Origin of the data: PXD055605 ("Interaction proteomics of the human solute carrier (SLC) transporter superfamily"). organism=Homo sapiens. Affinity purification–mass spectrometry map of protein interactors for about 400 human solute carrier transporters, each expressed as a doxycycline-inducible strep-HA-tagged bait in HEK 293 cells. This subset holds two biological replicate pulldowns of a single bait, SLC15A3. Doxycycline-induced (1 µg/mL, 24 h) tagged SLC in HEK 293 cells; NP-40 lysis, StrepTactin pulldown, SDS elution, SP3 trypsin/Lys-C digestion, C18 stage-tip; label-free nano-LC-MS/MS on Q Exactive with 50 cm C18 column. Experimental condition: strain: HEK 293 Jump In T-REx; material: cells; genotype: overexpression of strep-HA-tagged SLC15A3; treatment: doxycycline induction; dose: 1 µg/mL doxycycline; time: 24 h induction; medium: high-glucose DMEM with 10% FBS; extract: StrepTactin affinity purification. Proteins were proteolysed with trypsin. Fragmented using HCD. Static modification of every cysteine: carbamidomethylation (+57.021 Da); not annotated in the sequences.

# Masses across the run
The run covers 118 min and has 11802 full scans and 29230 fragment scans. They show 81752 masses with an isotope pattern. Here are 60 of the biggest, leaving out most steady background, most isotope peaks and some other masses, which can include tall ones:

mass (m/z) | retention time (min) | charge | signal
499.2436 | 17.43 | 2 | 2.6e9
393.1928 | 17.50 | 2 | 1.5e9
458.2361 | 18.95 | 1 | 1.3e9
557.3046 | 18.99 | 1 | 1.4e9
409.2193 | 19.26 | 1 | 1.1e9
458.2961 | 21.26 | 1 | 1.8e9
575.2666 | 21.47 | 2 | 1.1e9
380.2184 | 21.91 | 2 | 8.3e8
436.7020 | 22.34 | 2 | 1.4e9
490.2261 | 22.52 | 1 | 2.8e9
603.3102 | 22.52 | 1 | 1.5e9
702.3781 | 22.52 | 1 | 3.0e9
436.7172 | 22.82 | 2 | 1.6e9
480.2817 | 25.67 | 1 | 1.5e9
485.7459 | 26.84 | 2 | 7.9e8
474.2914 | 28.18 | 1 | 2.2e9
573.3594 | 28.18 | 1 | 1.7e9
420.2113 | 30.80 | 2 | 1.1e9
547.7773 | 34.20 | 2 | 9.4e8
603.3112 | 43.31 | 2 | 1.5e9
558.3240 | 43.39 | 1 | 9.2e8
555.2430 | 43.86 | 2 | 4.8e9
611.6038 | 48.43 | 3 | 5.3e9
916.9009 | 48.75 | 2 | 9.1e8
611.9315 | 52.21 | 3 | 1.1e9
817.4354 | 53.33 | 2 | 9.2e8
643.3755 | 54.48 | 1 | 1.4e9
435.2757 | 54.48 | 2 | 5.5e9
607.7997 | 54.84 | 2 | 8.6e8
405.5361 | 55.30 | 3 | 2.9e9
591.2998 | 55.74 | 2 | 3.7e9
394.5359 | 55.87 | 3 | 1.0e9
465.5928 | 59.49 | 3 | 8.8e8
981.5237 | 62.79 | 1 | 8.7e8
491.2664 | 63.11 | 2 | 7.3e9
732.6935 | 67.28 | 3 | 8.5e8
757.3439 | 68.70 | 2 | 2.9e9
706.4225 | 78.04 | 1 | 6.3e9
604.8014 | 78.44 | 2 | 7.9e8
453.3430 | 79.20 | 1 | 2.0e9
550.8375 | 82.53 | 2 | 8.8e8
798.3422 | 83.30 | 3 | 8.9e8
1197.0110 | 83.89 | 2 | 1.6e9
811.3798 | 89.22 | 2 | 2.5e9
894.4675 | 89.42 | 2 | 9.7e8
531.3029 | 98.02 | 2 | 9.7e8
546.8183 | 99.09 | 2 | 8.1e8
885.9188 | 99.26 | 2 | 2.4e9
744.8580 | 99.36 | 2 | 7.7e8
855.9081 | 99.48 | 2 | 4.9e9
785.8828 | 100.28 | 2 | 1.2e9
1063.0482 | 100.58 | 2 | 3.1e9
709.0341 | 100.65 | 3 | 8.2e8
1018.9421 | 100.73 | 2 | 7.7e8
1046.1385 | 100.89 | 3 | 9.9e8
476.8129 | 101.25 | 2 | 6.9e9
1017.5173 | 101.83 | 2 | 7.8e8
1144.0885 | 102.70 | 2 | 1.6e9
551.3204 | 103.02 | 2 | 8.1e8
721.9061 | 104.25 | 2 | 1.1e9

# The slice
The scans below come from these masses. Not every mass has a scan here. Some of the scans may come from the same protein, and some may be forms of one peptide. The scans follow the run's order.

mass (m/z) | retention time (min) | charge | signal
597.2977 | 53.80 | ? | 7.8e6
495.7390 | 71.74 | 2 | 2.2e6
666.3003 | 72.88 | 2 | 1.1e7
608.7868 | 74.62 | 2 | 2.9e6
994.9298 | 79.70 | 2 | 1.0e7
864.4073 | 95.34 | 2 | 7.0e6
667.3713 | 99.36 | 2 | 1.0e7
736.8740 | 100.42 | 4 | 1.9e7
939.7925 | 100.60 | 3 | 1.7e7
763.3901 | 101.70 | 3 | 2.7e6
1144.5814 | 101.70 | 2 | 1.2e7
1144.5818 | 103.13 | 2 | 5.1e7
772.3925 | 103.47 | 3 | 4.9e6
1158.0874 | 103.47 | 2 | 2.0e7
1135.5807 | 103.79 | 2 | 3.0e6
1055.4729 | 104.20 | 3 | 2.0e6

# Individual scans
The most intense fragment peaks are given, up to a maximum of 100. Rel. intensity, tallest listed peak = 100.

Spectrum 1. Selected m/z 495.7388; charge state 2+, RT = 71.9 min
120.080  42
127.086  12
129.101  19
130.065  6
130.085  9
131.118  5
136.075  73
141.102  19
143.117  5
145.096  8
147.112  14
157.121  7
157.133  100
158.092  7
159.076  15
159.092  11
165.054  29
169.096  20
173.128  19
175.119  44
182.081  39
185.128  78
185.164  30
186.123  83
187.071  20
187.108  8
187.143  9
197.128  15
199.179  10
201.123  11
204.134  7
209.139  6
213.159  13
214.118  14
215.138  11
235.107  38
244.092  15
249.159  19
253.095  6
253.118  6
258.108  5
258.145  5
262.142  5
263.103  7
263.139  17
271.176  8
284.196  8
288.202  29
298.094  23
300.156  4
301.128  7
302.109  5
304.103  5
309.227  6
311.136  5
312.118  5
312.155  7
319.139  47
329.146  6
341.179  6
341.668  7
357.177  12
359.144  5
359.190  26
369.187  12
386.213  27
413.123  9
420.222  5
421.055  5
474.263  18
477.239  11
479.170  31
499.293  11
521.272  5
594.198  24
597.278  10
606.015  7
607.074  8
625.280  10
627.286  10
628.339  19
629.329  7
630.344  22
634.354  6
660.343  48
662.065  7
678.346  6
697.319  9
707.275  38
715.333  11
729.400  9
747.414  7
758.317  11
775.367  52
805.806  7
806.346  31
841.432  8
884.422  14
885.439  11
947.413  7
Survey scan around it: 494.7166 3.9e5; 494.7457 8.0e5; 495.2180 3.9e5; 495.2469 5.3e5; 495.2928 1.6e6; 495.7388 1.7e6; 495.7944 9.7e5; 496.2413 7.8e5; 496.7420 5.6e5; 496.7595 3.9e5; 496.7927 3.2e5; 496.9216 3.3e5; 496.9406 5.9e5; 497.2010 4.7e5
ID: ALVLDCHY 99%
Marked peaks: 136.075 imm. Y, 157.133 a2, 182.081 y1, 185.128 b2, 284.196 b3, 301.128 y2-H2O, 319.139 y2, 413.123 int. DCH, 479.170 y3, 594.198 y4, 707.275 y5, 806.346 y6

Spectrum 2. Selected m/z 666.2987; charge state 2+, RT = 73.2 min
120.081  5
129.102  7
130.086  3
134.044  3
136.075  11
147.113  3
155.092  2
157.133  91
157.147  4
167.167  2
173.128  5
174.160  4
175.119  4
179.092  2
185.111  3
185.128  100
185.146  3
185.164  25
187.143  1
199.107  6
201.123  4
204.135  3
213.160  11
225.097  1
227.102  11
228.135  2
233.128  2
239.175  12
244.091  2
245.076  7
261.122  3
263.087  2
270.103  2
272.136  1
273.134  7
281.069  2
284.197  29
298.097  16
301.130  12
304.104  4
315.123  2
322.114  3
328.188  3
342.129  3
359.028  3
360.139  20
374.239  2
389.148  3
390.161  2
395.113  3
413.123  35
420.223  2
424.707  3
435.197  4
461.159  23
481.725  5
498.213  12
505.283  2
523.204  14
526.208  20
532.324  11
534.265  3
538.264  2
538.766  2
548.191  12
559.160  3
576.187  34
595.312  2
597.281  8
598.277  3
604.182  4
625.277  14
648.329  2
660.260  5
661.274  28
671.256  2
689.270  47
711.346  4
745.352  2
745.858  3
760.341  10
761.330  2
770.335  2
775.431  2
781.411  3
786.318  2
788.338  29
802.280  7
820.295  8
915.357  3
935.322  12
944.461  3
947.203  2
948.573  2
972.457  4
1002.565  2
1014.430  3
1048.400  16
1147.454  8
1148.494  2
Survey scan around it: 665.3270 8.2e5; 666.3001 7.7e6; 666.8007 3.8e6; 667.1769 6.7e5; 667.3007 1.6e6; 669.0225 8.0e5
Against scan 1, the neutral mass is about 341.12 Da heavier. Shared peaks include that scan's b2 and b3. Moved by the same mass: scan 1's y1 to 523.204 (y4 here), y2 to 660.260 (y5 here), y3 to 820.295 (y6 here), y4 to 935.322 (y7 here), y5 to 1048.400 (y8 here).
ID: ALVLDCHYPED 99%
Marked peaks: 134.044 y1, 136.075 imm. Y, 157.133 a2, 185.128 b2, 245.076 y2-H2O, 263.087 y2, 284.197 b3, 328.188 int. VLD, 342.129 y3-H2O, 360.139 y3, 389.148 int. LDC, 413.123 int. DCH, 461.159 int. CHY, 523.204 y4, 526.208 int. LDCH, 576.187 int. DCHY, 660.260 y5, 802.280 y6-H2O, 820.295 y6, 935.322 y7, 944.461 a8, 972.457 b8, 1048.400 y8

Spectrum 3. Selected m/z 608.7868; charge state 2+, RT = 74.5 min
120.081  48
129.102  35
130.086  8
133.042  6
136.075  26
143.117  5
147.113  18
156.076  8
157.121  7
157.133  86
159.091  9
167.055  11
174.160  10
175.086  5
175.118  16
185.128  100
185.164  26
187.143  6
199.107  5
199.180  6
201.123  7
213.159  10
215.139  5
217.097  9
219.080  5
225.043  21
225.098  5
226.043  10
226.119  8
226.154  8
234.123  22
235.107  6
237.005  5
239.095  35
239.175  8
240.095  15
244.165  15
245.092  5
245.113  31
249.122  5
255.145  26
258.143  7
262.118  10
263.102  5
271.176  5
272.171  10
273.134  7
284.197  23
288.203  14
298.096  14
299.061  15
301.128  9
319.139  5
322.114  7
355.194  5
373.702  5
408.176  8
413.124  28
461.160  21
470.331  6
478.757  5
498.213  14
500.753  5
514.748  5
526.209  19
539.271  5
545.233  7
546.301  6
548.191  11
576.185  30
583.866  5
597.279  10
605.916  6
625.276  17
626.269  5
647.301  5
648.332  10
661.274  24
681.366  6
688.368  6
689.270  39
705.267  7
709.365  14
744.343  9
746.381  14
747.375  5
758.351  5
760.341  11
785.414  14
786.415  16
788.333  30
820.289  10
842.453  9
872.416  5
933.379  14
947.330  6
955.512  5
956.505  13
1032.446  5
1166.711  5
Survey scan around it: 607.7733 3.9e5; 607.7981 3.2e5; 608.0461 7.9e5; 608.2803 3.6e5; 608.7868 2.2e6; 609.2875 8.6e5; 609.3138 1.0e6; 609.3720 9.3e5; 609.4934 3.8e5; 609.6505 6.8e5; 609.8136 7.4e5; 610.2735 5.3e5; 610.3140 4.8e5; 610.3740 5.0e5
Compared with scan 2, this peptide measures about 115.02 Da lighter. Shared peaks include that scan's b2 and b3. Moved by the same mass: scan 2's y3 to 245.113 (y2 here), y4 to 408.176 (y3 here), y5 to 545.233 (y4 here), y6 to 705.267 (y5 here), y7 to 820.289 (y6 here).
ID: ALVLDCHYPE 99%
Marked peaks: 133.042 imm. C(cam), 136.075 imm. Y, 157.133 a2, 185.128 b2, 245.113 y2, 284.197 b3, 408.176 y3, 413.124 int. DCH, 461.160 int. CHY, 526.209 int. LDCH, 545.233 y4, 576.185 int. DCHY, 705.267 y5, 820.289 y6, 933.379 y7, 1032.446 y8

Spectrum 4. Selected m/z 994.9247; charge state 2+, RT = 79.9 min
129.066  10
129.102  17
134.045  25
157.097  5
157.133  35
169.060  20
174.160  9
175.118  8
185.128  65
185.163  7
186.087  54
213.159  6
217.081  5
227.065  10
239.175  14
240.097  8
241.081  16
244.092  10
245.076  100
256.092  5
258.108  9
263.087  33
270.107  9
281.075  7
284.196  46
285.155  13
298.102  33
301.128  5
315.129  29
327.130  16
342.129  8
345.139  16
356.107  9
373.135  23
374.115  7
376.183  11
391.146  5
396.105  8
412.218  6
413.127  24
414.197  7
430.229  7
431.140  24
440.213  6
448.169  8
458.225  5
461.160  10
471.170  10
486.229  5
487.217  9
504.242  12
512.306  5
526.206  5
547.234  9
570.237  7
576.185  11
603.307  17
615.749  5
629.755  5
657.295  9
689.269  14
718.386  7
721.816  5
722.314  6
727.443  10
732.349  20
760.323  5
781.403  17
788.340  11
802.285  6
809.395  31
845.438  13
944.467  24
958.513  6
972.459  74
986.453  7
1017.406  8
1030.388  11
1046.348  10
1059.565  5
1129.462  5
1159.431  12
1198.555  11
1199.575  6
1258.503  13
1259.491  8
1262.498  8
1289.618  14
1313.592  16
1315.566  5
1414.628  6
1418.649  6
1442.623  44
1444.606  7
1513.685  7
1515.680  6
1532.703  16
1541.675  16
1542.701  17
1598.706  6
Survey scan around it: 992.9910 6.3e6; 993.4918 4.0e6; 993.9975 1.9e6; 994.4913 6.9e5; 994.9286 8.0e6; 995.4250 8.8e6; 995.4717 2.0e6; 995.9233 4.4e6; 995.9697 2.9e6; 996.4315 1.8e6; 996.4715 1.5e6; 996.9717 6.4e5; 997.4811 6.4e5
Compared with scan 2, the neutral mass is about 657.25 Da heavier. Recurring here: that scan's b2, b3, b8, y1 and y2. Moved by the same mass: that scan's y3 to 1017.406 (y9 here).
ID: ALVLDCHYPEDEVGQED 99%
Marked peaks: 129.102 int. VG-CO, 134.045 y1, 157.097 int. VG, 157.133 a2, 185.128 b2, 185.163 int. LV-CO, 186.087 int. GQ, 213.159 int. LV, 240.097 int. QE-H2O, 245.076 y2-H2O, 258.108 int. QE, 263.087 y2, 284.196 b3, 285.155 int. VGQ, 301.128 int. HY, 315.129 int. GQE, 342.129 int. PED, 373.135 y3-H2O, 374.115 y3-NH3, 391.146 y3, 414.197 int. EVGQ, 431.140 y4-NH3, 448.169 y4, 461.160 int. CHY, 471.170 int. PEDE, 512.306 b5, 526.206 int. LDCH, 547.234 y5, 570.237 int. PEDEV, 576.185 int. DCHY, 657.295 b11 2+, 721.816 b12 2+, 722.314 b12 2+ isotope, 781.403 a7, 809.395 b7, 944.467 a8, 972.459 b8, 1017.406 y9, 1198.555 b10, 1313.592 b11, 1414.628 a12, 1442.623 b12, 1598.706 b14

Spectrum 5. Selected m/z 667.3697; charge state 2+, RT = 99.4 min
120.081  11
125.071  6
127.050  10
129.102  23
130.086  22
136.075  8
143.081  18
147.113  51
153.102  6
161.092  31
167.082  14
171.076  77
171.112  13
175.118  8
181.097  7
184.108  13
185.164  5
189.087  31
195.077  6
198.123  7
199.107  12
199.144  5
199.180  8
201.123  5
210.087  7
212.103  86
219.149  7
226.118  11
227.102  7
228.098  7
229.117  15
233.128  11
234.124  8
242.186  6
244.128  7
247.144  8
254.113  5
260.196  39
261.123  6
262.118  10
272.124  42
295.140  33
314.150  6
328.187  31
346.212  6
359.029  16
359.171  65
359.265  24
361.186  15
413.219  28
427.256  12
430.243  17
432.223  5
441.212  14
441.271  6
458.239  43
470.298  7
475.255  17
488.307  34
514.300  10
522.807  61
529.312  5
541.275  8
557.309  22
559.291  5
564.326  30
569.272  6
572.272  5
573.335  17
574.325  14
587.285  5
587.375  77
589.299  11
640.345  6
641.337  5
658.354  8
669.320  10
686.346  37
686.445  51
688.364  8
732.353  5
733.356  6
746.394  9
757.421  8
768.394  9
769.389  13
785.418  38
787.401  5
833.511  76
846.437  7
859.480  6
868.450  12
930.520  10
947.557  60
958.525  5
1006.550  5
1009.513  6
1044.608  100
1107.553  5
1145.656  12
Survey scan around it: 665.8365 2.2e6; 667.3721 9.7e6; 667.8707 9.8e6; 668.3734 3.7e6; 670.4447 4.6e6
ID: TSTPNFVVEVIK 99%
Marked peaks: 120.081 imm. F, 129.102 y1-H2O, 130.086 y1-NH3, 147.113 y1, 161.092 a2, 171.076 b2-H2O, 171.112 int. TP-CO, 181.097 int. TP-H2O, 184.108 int. PN-CO, 189.087 b2, 199.107 int. TP, 199.144 int. VV, 201.123 int. VE-CO, 212.103 int. PN, 219.149 int. FV-CO, 229.117 int. VE, 234.124 int. NF-CO, 242.186 y2-H2O, 247.144 int. FV, 260.196 y2, 262.118 int. NF, 272.124 b3-H2O, 328.187 int. VVE, 346.212 int. FVV, 359.171 int. PNF, 359.265 y3, 361.186 int. NFV, 427.256 int. VVEV, 441.271 int. VEVI, 458.239 int. PNFV, 470.298 y4-H2O, 475.255 int. FVVE, 488.307 y4, 514.300 y9-NH3 2+, 522.807 y9 2+, 557.309 int. PNFVV, 564.326 y10-H2O 2+, 573.335 y10 2+, 587.375 y5, 686.346 int. PNFVVE, 686.445 y6, 833.511 y7, 846.437 b8, 930.520 y8-NH3, 947.557 y8, 1044.608 y9, 1145.656 y10

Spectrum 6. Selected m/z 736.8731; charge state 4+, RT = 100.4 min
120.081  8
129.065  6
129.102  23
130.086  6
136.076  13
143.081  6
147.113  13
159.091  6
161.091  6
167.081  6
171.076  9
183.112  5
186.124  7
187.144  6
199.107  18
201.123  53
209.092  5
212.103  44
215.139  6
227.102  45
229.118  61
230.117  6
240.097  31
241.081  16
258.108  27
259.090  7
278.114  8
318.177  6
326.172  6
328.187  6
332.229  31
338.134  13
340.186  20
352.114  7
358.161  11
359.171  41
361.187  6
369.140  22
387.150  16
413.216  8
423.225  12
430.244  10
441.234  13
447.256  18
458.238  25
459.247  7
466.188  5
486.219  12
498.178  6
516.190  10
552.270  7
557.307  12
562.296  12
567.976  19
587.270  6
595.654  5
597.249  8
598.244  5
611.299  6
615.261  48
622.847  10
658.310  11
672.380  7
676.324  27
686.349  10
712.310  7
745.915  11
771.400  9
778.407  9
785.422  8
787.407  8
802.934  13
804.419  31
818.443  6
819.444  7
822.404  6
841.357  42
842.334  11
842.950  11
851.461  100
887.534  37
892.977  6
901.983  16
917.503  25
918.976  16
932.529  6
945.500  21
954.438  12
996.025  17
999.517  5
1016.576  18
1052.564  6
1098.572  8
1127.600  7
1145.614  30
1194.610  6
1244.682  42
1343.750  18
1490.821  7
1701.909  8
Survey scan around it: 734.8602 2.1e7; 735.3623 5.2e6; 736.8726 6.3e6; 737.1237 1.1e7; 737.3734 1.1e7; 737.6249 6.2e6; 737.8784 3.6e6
ID: VEEQEPELTSTPNFVVEVIKNDDGKK 99%
Marked peaks: 120.081 imm. F, 129.102 y1-H2O, 130.086 y1-NH3, 147.113 y1, 186.124 int. GK, 187.144 int. LT-CO, 199.107 int. TP, 201.123 a2, 209.092 int. EP-H2O, 212.103 int. PN, 215.139 int. LT, 227.102 int. EP, 229.118 b2, 240.097 int. EQ-H2O, 241.081 int. EE-H2O, 258.108 int. EQ, 259.090 int. EE, 328.187 int. VVE, 332.229 y3, 340.186 int. PEL, 358.161 b3, 359.171 int. PNF, 361.187 int. NFV, 369.140 int. EEQ-H2O, 387.150 int. EEQ, 441.234 int. PELT, 447.256 y4, 458.238 int. PNFV, 486.219 b4, 516.190 int. EEQE, 557.307 int. PNFVV, 567.976 y15 3+, 587.270 a5, 597.249 b5-H2O, 615.261 b5, 622.847 y11 2+, 658.310 y6-H2O, 672.380 y12 2+, 676.324 y6, 686.349 int. PNFVVE, 712.310 b6, 745.915 y13 2+, 802.934 y14 2+, 804.419 y7, 841.357 b7, 842.950 y15-NH3 2+, 851.461 y15 2+, 892.977 y16-H2O 2+, 901.983 y16 2+, 917.503 y8, 945.500 y17 2+, 954.438 b8, 996.025 y18 2+, 1016.576 y9, 1052.564 y19 2+, 1127.600 y10-H2O, 1145.614 y10, 1244.682 y11, 1343.750 y12, 1490.821 y13, 1701.909 y15

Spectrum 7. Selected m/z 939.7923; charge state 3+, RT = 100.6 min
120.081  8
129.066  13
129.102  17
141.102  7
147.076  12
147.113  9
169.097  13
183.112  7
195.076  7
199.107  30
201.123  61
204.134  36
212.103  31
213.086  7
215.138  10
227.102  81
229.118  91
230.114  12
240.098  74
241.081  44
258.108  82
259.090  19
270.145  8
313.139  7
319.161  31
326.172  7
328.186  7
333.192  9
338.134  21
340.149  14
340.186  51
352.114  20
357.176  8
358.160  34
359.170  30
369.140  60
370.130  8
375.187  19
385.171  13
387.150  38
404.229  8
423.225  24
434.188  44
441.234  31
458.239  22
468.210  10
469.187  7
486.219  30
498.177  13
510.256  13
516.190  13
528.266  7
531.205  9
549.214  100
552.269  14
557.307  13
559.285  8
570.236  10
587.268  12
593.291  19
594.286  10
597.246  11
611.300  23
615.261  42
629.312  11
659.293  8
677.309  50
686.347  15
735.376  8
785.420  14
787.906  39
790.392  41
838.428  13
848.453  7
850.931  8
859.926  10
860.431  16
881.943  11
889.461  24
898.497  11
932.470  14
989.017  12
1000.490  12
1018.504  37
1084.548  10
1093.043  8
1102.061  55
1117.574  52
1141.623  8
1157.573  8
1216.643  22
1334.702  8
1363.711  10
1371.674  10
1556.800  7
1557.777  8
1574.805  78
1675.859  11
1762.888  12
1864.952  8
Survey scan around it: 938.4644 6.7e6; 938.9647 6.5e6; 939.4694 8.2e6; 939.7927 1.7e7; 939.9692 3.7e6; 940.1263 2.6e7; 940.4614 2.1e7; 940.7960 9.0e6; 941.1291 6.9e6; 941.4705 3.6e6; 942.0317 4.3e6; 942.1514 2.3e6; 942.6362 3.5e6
Relative to scan 6, the neutral mass is about 127.11 Da lighter. Shared peaks include that scan's b2, b3, b4, b5 and y1. Shifted by that mass: scan 6's y6 to 549.214 (y5 here), y7 to 677.309 (y6 here), y8 to 790.392 (y7 here), y9 to 889.461 (y8 here), y10 to 1018.504 (y9 here).
ID: VEEQEPELTSTPNFVVEVIKN[Deamidated]DDGK 99%
Marked peaks: 120.081 imm. F, 129.102 y1-H2O, 147.113 y1, 199.107 int. TP, 201.123 a2, 204.134 y2, 212.103 int. PN, 215.138 int. LT, 227.102 int. EP, 229.118 b2, 230.114 int. EQ-CO, 240.098 int. EQ-H2O, 241.081 int. EE-H2O, 258.108 int. EQ, 259.090 int. EE, 319.161 y3, 328.186 int. VVE, 340.149 b3-H2O, 340.186 int. PEL, 358.160 b3, 359.170 int. PNF, 369.140 int. EEQ-H2O, 387.150 int. EEQ, 434.188 y4, 441.234 int. PELT, 458.239 int. PNFV, 468.210 b4-H2O, 469.187 b4-NH3, 486.219 b4, 516.190 int. EEQE, 528.266 int. PELTS, 531.205 y5-H2O, 549.214 y5, 557.307 int. PNFVV, 559.285 y10 2+, 587.268 a5, 597.246 b5-H2O, 615.261 b5, 629.312 int. PELTST, 659.293 y6-H2O, 677.309 y6, 686.347 int. PNFVVE, 787.906 y14 2+, 790.392 y7, 838.428 y15 2+, 881.943 y16 2+, 889.461 y8, 932.470 y17 2+, 989.017 y18 2+, 1000.490 y9-H2O, 1018.504 y9, 1102.061 y20 2+, 1117.574 y10, 1157.573 y21-H2O 2+, 1216.643 y11, 1363.711 y12, 1556.800 y14-H2O, 1557.777 y14-NH3, 1574.805 y14, 1675.859 y15, 1762.888 y16

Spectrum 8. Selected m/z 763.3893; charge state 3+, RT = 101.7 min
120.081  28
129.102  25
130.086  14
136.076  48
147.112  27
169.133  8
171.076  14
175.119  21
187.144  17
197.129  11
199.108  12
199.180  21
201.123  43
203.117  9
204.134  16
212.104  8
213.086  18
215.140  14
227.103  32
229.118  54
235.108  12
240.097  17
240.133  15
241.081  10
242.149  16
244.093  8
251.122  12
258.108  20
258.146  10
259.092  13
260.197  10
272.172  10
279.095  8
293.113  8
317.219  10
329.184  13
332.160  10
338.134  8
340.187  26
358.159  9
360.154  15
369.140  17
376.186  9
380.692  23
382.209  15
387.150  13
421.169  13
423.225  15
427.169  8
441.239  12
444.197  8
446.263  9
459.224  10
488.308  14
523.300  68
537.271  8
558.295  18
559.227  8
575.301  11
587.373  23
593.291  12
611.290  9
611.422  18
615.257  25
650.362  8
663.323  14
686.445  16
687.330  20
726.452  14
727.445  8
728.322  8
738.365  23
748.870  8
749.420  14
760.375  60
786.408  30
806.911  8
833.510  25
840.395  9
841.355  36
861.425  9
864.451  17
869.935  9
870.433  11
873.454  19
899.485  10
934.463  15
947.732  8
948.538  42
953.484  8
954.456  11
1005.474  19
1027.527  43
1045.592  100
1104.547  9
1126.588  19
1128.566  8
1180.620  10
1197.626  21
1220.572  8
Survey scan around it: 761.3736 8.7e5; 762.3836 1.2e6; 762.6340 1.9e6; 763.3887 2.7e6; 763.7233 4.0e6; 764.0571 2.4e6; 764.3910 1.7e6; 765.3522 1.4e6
Against scan 7, this peptide measures about 529.21 Da lighter. Shared peaks include that scan's b2, b3, b5 and y1. Moved by the same mass, divided by the ion's charge: that scan's y14 to 1045.592 (y9 here), y14 2+ to 523.300 (y9 2+ here).
ID: VEEQEPELTSTPN[Deamidated]FVVEVIK 99%
Marked peaks: 120.081 imm. F, 129.102 y1-H2O, 130.086 y1-NH3, 147.112 y1, 201.123 a2, 229.118 b2, 260.197 y2, 340.187 int. PEL, 358.159 b3, 360.154 int. PN[Deamidated]F, 369.140 int. EEQ-H2O, 387.150 int. EEQ, 459.224 int. PN[Deamidated]FV, 488.308 y4, 523.300 y9 2+, 558.295 int. PN[Deamidated]FVV, 587.373 y5, 615.257 b5, 686.445 y6, 687.330 int. PN[Deamidated]FVVE, 833.510 y7, 841.355 b7, 948.538 y8, 1045.592 y9

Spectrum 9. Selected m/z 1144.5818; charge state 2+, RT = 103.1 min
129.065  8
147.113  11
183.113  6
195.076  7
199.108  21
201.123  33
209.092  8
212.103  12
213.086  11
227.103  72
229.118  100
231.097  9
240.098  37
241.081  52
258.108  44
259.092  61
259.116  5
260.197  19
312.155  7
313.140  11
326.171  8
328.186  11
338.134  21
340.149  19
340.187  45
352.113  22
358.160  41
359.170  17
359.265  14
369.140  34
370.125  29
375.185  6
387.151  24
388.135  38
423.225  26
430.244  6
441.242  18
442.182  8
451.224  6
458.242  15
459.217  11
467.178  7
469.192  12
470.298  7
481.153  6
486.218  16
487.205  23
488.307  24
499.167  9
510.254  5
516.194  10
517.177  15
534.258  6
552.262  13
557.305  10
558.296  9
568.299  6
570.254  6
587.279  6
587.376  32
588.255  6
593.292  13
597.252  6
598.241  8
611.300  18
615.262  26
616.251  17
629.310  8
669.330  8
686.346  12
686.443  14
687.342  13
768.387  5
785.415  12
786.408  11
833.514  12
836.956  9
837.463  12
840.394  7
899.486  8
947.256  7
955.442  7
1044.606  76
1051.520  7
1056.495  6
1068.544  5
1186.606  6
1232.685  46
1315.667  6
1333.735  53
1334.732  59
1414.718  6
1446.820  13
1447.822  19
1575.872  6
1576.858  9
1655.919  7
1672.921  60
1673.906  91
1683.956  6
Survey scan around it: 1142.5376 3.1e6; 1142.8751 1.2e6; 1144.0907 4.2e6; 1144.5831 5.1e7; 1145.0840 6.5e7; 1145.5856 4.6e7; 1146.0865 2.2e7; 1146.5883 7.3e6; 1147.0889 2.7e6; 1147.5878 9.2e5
ID: VEEQEPELTSTPNFVVEVIK selected as M+1 75% or VEEQ[Deamidated]EPELTSTPNFVVEVIK 10%
Marked peaks (best match): 147.113 y1, 201.123 a2, 229.118 b2, 260.197 y2, 328.186 int. VVE, 340.149 b3-H2O, 340.187 int. PEL, 358.160 b3, 359.170 int. PNF, 359.265 y3, 369.140 int. EEQ-H2O, 387.151 int. EEQ, 458.242 int. PNFV, 469.192 b4-NH3, 470.298 y4-H2O, 486.218 b4, 488.307 y4, 516.194 int. EEQE, 557.305 int. PNFVV, 587.376 y5, 597.252 b5-H2O, 598.241 b5-NH3, 615.262 b5, 629.310 int. PELTST, 686.346 int. PNFVVE, 686.443 y6, 833.514 y7, 836.956 y15 2+, 837.463 y15 2+ isotope, 1044.606 y9, 1232.685 y11, 1333.735 y12, 1334.732 y12 isotope, 1446.820 y13, 1447.822 y13 isotope, 1575.872 y14, 1672.921 y15

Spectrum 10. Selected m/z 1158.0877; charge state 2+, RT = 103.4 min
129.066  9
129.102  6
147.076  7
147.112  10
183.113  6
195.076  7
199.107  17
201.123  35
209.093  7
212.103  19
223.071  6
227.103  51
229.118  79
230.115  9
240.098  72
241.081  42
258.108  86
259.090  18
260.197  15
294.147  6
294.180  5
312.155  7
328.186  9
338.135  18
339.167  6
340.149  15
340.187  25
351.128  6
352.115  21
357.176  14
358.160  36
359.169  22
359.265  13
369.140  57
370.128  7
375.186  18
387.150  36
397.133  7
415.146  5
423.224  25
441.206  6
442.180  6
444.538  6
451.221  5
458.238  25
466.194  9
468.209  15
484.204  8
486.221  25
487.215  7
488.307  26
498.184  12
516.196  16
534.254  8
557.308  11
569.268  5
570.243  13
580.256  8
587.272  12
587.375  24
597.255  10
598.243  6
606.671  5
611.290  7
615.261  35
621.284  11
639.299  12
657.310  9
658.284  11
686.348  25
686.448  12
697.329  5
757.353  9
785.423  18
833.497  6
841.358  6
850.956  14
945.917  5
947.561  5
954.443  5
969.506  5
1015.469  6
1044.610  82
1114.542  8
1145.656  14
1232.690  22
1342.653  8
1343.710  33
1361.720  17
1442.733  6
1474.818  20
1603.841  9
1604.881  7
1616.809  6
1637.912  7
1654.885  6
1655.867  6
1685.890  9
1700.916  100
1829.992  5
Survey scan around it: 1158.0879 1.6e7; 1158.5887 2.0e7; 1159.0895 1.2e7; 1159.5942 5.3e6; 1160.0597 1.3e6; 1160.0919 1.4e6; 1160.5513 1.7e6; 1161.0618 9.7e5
Compared with scan 8, this peptide measures about 27.01 Da heavier. The peaks in common include scan 8's b3, b5, b7, y1, y2, y4, y5 and y6.
ID: VEEQEPELT[Formyl]STPNFVVEVIK 90%
Marked peaks: 129.102 y1-H2O, 147.112 y1, 199.107 int. TP, 201.123 a2, 209.093 int. EP-H2O, 212.103 int. PN, 227.103 int. EP, 229.118 b2, 230.115 int. EQ-CO, 240.098 int. EQ-H2O, 258.108 int. EQ, 260.197 y2, 328.186 int. VVE, 340.149 b3-H2O, 340.187 int. PEL, 358.160 b3, 359.169 int. PNF, 359.265 y3, 369.140 int. EEQ-H2O, 387.150 int. EEQ, 458.238 int. PNFV, 468.209 b4-H2O, 484.204 int. EQEP, 486.221 b4, 488.307 y4, 516.196 int. EEQE, 557.308 int. PNFVV, 587.375 y5, 597.255 b5-H2O, 598.243 b5-NH3, 615.261 b5, 657.310 int. PELT[Formyl]ST, 686.348 int. PNFVVE, 686.448 y6, 841.358 b7, 850.956 y15 2+, 947.561 y8, 954.443 b8, 1044.610 y9, 1145.656 y10, 1232.690 y11, 1343.710 y12-H2O, 1361.720 y12, 1474.818 y13, 1603.841 y14, 1700.916 y15

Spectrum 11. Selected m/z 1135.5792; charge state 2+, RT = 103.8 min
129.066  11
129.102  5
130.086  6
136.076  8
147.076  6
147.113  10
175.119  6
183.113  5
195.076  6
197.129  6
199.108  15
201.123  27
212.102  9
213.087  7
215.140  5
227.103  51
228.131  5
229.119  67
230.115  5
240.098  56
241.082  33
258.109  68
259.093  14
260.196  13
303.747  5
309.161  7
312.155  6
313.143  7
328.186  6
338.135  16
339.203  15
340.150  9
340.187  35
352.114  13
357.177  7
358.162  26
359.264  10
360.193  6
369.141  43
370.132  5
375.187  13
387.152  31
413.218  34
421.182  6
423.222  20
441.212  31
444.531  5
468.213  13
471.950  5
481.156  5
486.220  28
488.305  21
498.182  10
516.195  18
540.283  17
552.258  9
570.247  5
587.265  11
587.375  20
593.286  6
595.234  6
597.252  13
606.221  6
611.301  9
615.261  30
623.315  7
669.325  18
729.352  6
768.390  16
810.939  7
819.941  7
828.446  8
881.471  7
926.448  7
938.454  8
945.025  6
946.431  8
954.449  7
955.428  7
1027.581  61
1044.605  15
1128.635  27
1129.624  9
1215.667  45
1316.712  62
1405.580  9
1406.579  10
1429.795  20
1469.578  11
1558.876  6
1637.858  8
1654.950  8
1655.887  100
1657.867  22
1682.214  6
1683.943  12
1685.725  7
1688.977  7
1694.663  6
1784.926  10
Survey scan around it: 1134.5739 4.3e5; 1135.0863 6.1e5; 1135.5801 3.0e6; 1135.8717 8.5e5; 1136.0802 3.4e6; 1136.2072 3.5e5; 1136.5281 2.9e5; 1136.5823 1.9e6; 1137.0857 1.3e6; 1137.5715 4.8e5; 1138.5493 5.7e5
Compared with scan 8, this peptide measures about 18.00 Da lighter. Recurring here: that scan's b2, b3, b5, y1, y2, y4 and y5. Shifted by that mass: that scan's y9 to 1027.581.
ID: VEEQEPELTSTPN[Ammonia-loss]FVVEVIK 70%
Marked peaks: 129.102 y1-H2O, 130.086 y1-NH3, 147.113 y1, 195.076 int. PN[Ammonia-loss], 197.129 int. LT-H2O, 199.108 int. TP, 201.123 a2, 215.140 int. LT, 227.103 int. EP, 229.119 b2, 230.115 int. EQ-CO, 240.098 int. EQ-H2O, 241.082 int. EE-H2O, 258.109 int. EQ, 259.093 int. EE, 260.196 y2, 328.186 int. VVE, 340.150 b3-H2O, 340.187 int. PEL, 358.162 b3, 359.264 y3, 369.141 int. EEQ-H2O, 387.152 int. EEQ, 441.212 int. PN[Ammonia-loss]FV, 468.213 b4-H2O, 486.220 b4, 488.305 y4, 516.195 int. EEQE, 540.283 int. PN[Ammonia-loss]FVV, 587.265 a5, 587.375 y5, 597.252 b5-H2O, 615.261 b5, 669.325 int. PN[Ammonia-loss]FVVE, 819.941 y15-NH3 2+, 828.446 y15 2+, 926.448 a8, 954.449 b8, 1027.581 y9, 1128.635 y10, 1215.667 y11, 1316.712 y12, 1429.795 y13, 1637.858 y15-H2O, 1655.887 y15, 1784.926 y16

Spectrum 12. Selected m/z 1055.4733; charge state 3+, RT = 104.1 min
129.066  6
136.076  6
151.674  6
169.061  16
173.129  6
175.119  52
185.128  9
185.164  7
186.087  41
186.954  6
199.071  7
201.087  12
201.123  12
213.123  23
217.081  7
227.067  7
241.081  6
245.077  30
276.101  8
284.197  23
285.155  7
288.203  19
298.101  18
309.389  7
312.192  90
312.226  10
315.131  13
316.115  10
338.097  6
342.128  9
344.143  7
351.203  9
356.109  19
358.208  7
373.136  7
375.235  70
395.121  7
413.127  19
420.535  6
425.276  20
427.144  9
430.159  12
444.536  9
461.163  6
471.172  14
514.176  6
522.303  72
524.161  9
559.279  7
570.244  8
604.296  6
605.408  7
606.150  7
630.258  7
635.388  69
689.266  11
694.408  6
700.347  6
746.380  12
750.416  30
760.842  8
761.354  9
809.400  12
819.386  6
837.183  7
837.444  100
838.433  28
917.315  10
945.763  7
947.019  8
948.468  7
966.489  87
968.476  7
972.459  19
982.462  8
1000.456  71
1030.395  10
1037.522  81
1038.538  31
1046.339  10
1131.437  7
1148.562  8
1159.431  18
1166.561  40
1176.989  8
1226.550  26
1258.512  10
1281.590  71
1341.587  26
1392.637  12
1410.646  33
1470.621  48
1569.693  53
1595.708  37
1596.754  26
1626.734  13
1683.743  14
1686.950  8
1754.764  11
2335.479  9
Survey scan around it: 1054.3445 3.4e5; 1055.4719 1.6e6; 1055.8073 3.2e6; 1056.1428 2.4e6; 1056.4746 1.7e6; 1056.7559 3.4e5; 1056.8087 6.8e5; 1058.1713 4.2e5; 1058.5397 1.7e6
ID: [Formyl]-ALVLDCHYPEDEVGQEDEAESDIFSIR 65%
Marked peaks: 136.076 imm. Y, 173.129 int. SI-CO, 175.119 y1, 185.128 a2, 186.087 int. GQ, 199.071 int. ES-H2O, 201.087 int. EA, 201.123 int. SI, 213.123 b2, 217.081 int. ES, 227.067 int. ED-H2O, 245.077 int. ED, 284.197 a3, 285.155 int. VGQ, 288.203 y2, 298.101 int. DEA-H2O, 312.192 b3, 315.131 int. GQE, 316.115 int. DEA, 342.128 int. PED, 344.143 int. DEV, 358.208 y3-NH3, 373.136 int. QED, 375.235 y3, 413.127 int. DCH, 425.276 b4, 430.159 int. GQED, 461.163 int. CHY, 471.172 int. PEDE, 522.303 y4, 570.244 int. PEDEV, 635.388 y5, 750.416 y6, 760.842 y13-H2O 2+, 819.386 b7-H2O, 837.444 y7, 948.468 y8-H2O, 966.489 y8, 972.459 a8, 1000.456 b8, 1037.522 y9, 1148.562 y10-H2O, 1166.561 y10, 1226.550 b10, 1281.590 y11, 1341.587 b11, 1392.637 y12-H2O, 1410.646 y12, 1470.621 b12, 1569.693 b13, 1595.708 y14, 1754.764 b15

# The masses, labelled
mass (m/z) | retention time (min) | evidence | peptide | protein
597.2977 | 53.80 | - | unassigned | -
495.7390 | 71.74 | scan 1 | ALVLDCHY | C1QBP
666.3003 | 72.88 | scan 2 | ALVLDCHYPED | C1QBP
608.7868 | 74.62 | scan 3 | ALVLDCHYPE | C1QBP
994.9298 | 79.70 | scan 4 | ALVLDCHYPEDEVGQED | C1QBP
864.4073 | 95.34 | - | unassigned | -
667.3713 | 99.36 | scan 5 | TSTPNFVVEVIK | C1QBP
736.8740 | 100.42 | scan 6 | VEEQEPELTSTPNFVVEVIKNDDGKK | C1QBP
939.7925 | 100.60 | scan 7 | VEEQEPELTSTPNFVVEVIKN[Deamidated]DDGK | C1QBP
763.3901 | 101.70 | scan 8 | VEEQEPELTSTPN[Deamidated]FVVEVIK | C1QBP
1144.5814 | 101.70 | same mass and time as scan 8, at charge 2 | VEEQEPELTSTPN[Deamidated]FVVEVIK | C1QBP
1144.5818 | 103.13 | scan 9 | VEEQEPELTSTPNFVVEVIK selected as M+1 (uncertain) | C1QBP
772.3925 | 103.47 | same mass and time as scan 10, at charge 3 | VEEQEPELT[Formyl]STPNFVVEVIK | C1QBP
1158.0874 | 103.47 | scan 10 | VEEQEPELT[Formyl]STPNFVVEVIK | C1QBP
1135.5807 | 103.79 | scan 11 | VEEQEPELTSTPN[Ammonia-loss]FVVEVIK (uncertain) | C1QBP, if the peptide is right
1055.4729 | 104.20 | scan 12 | [Formyl]-ALVLDCHYPEDEVGQEDEAESDIFSIR (uncertain) | C1QBP, if the peptide is right

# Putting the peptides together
- Scans 1, 2, 3, 4, 5, 6, 7, 8, 9 and 10: 8 peptides of Complement component 1 Q subcomponent-binding protein, mitochondrial (C1QBP, Q07021). These scans cover residues 155-197 of its 282 residues. Scans 11 and 12 may belong here too.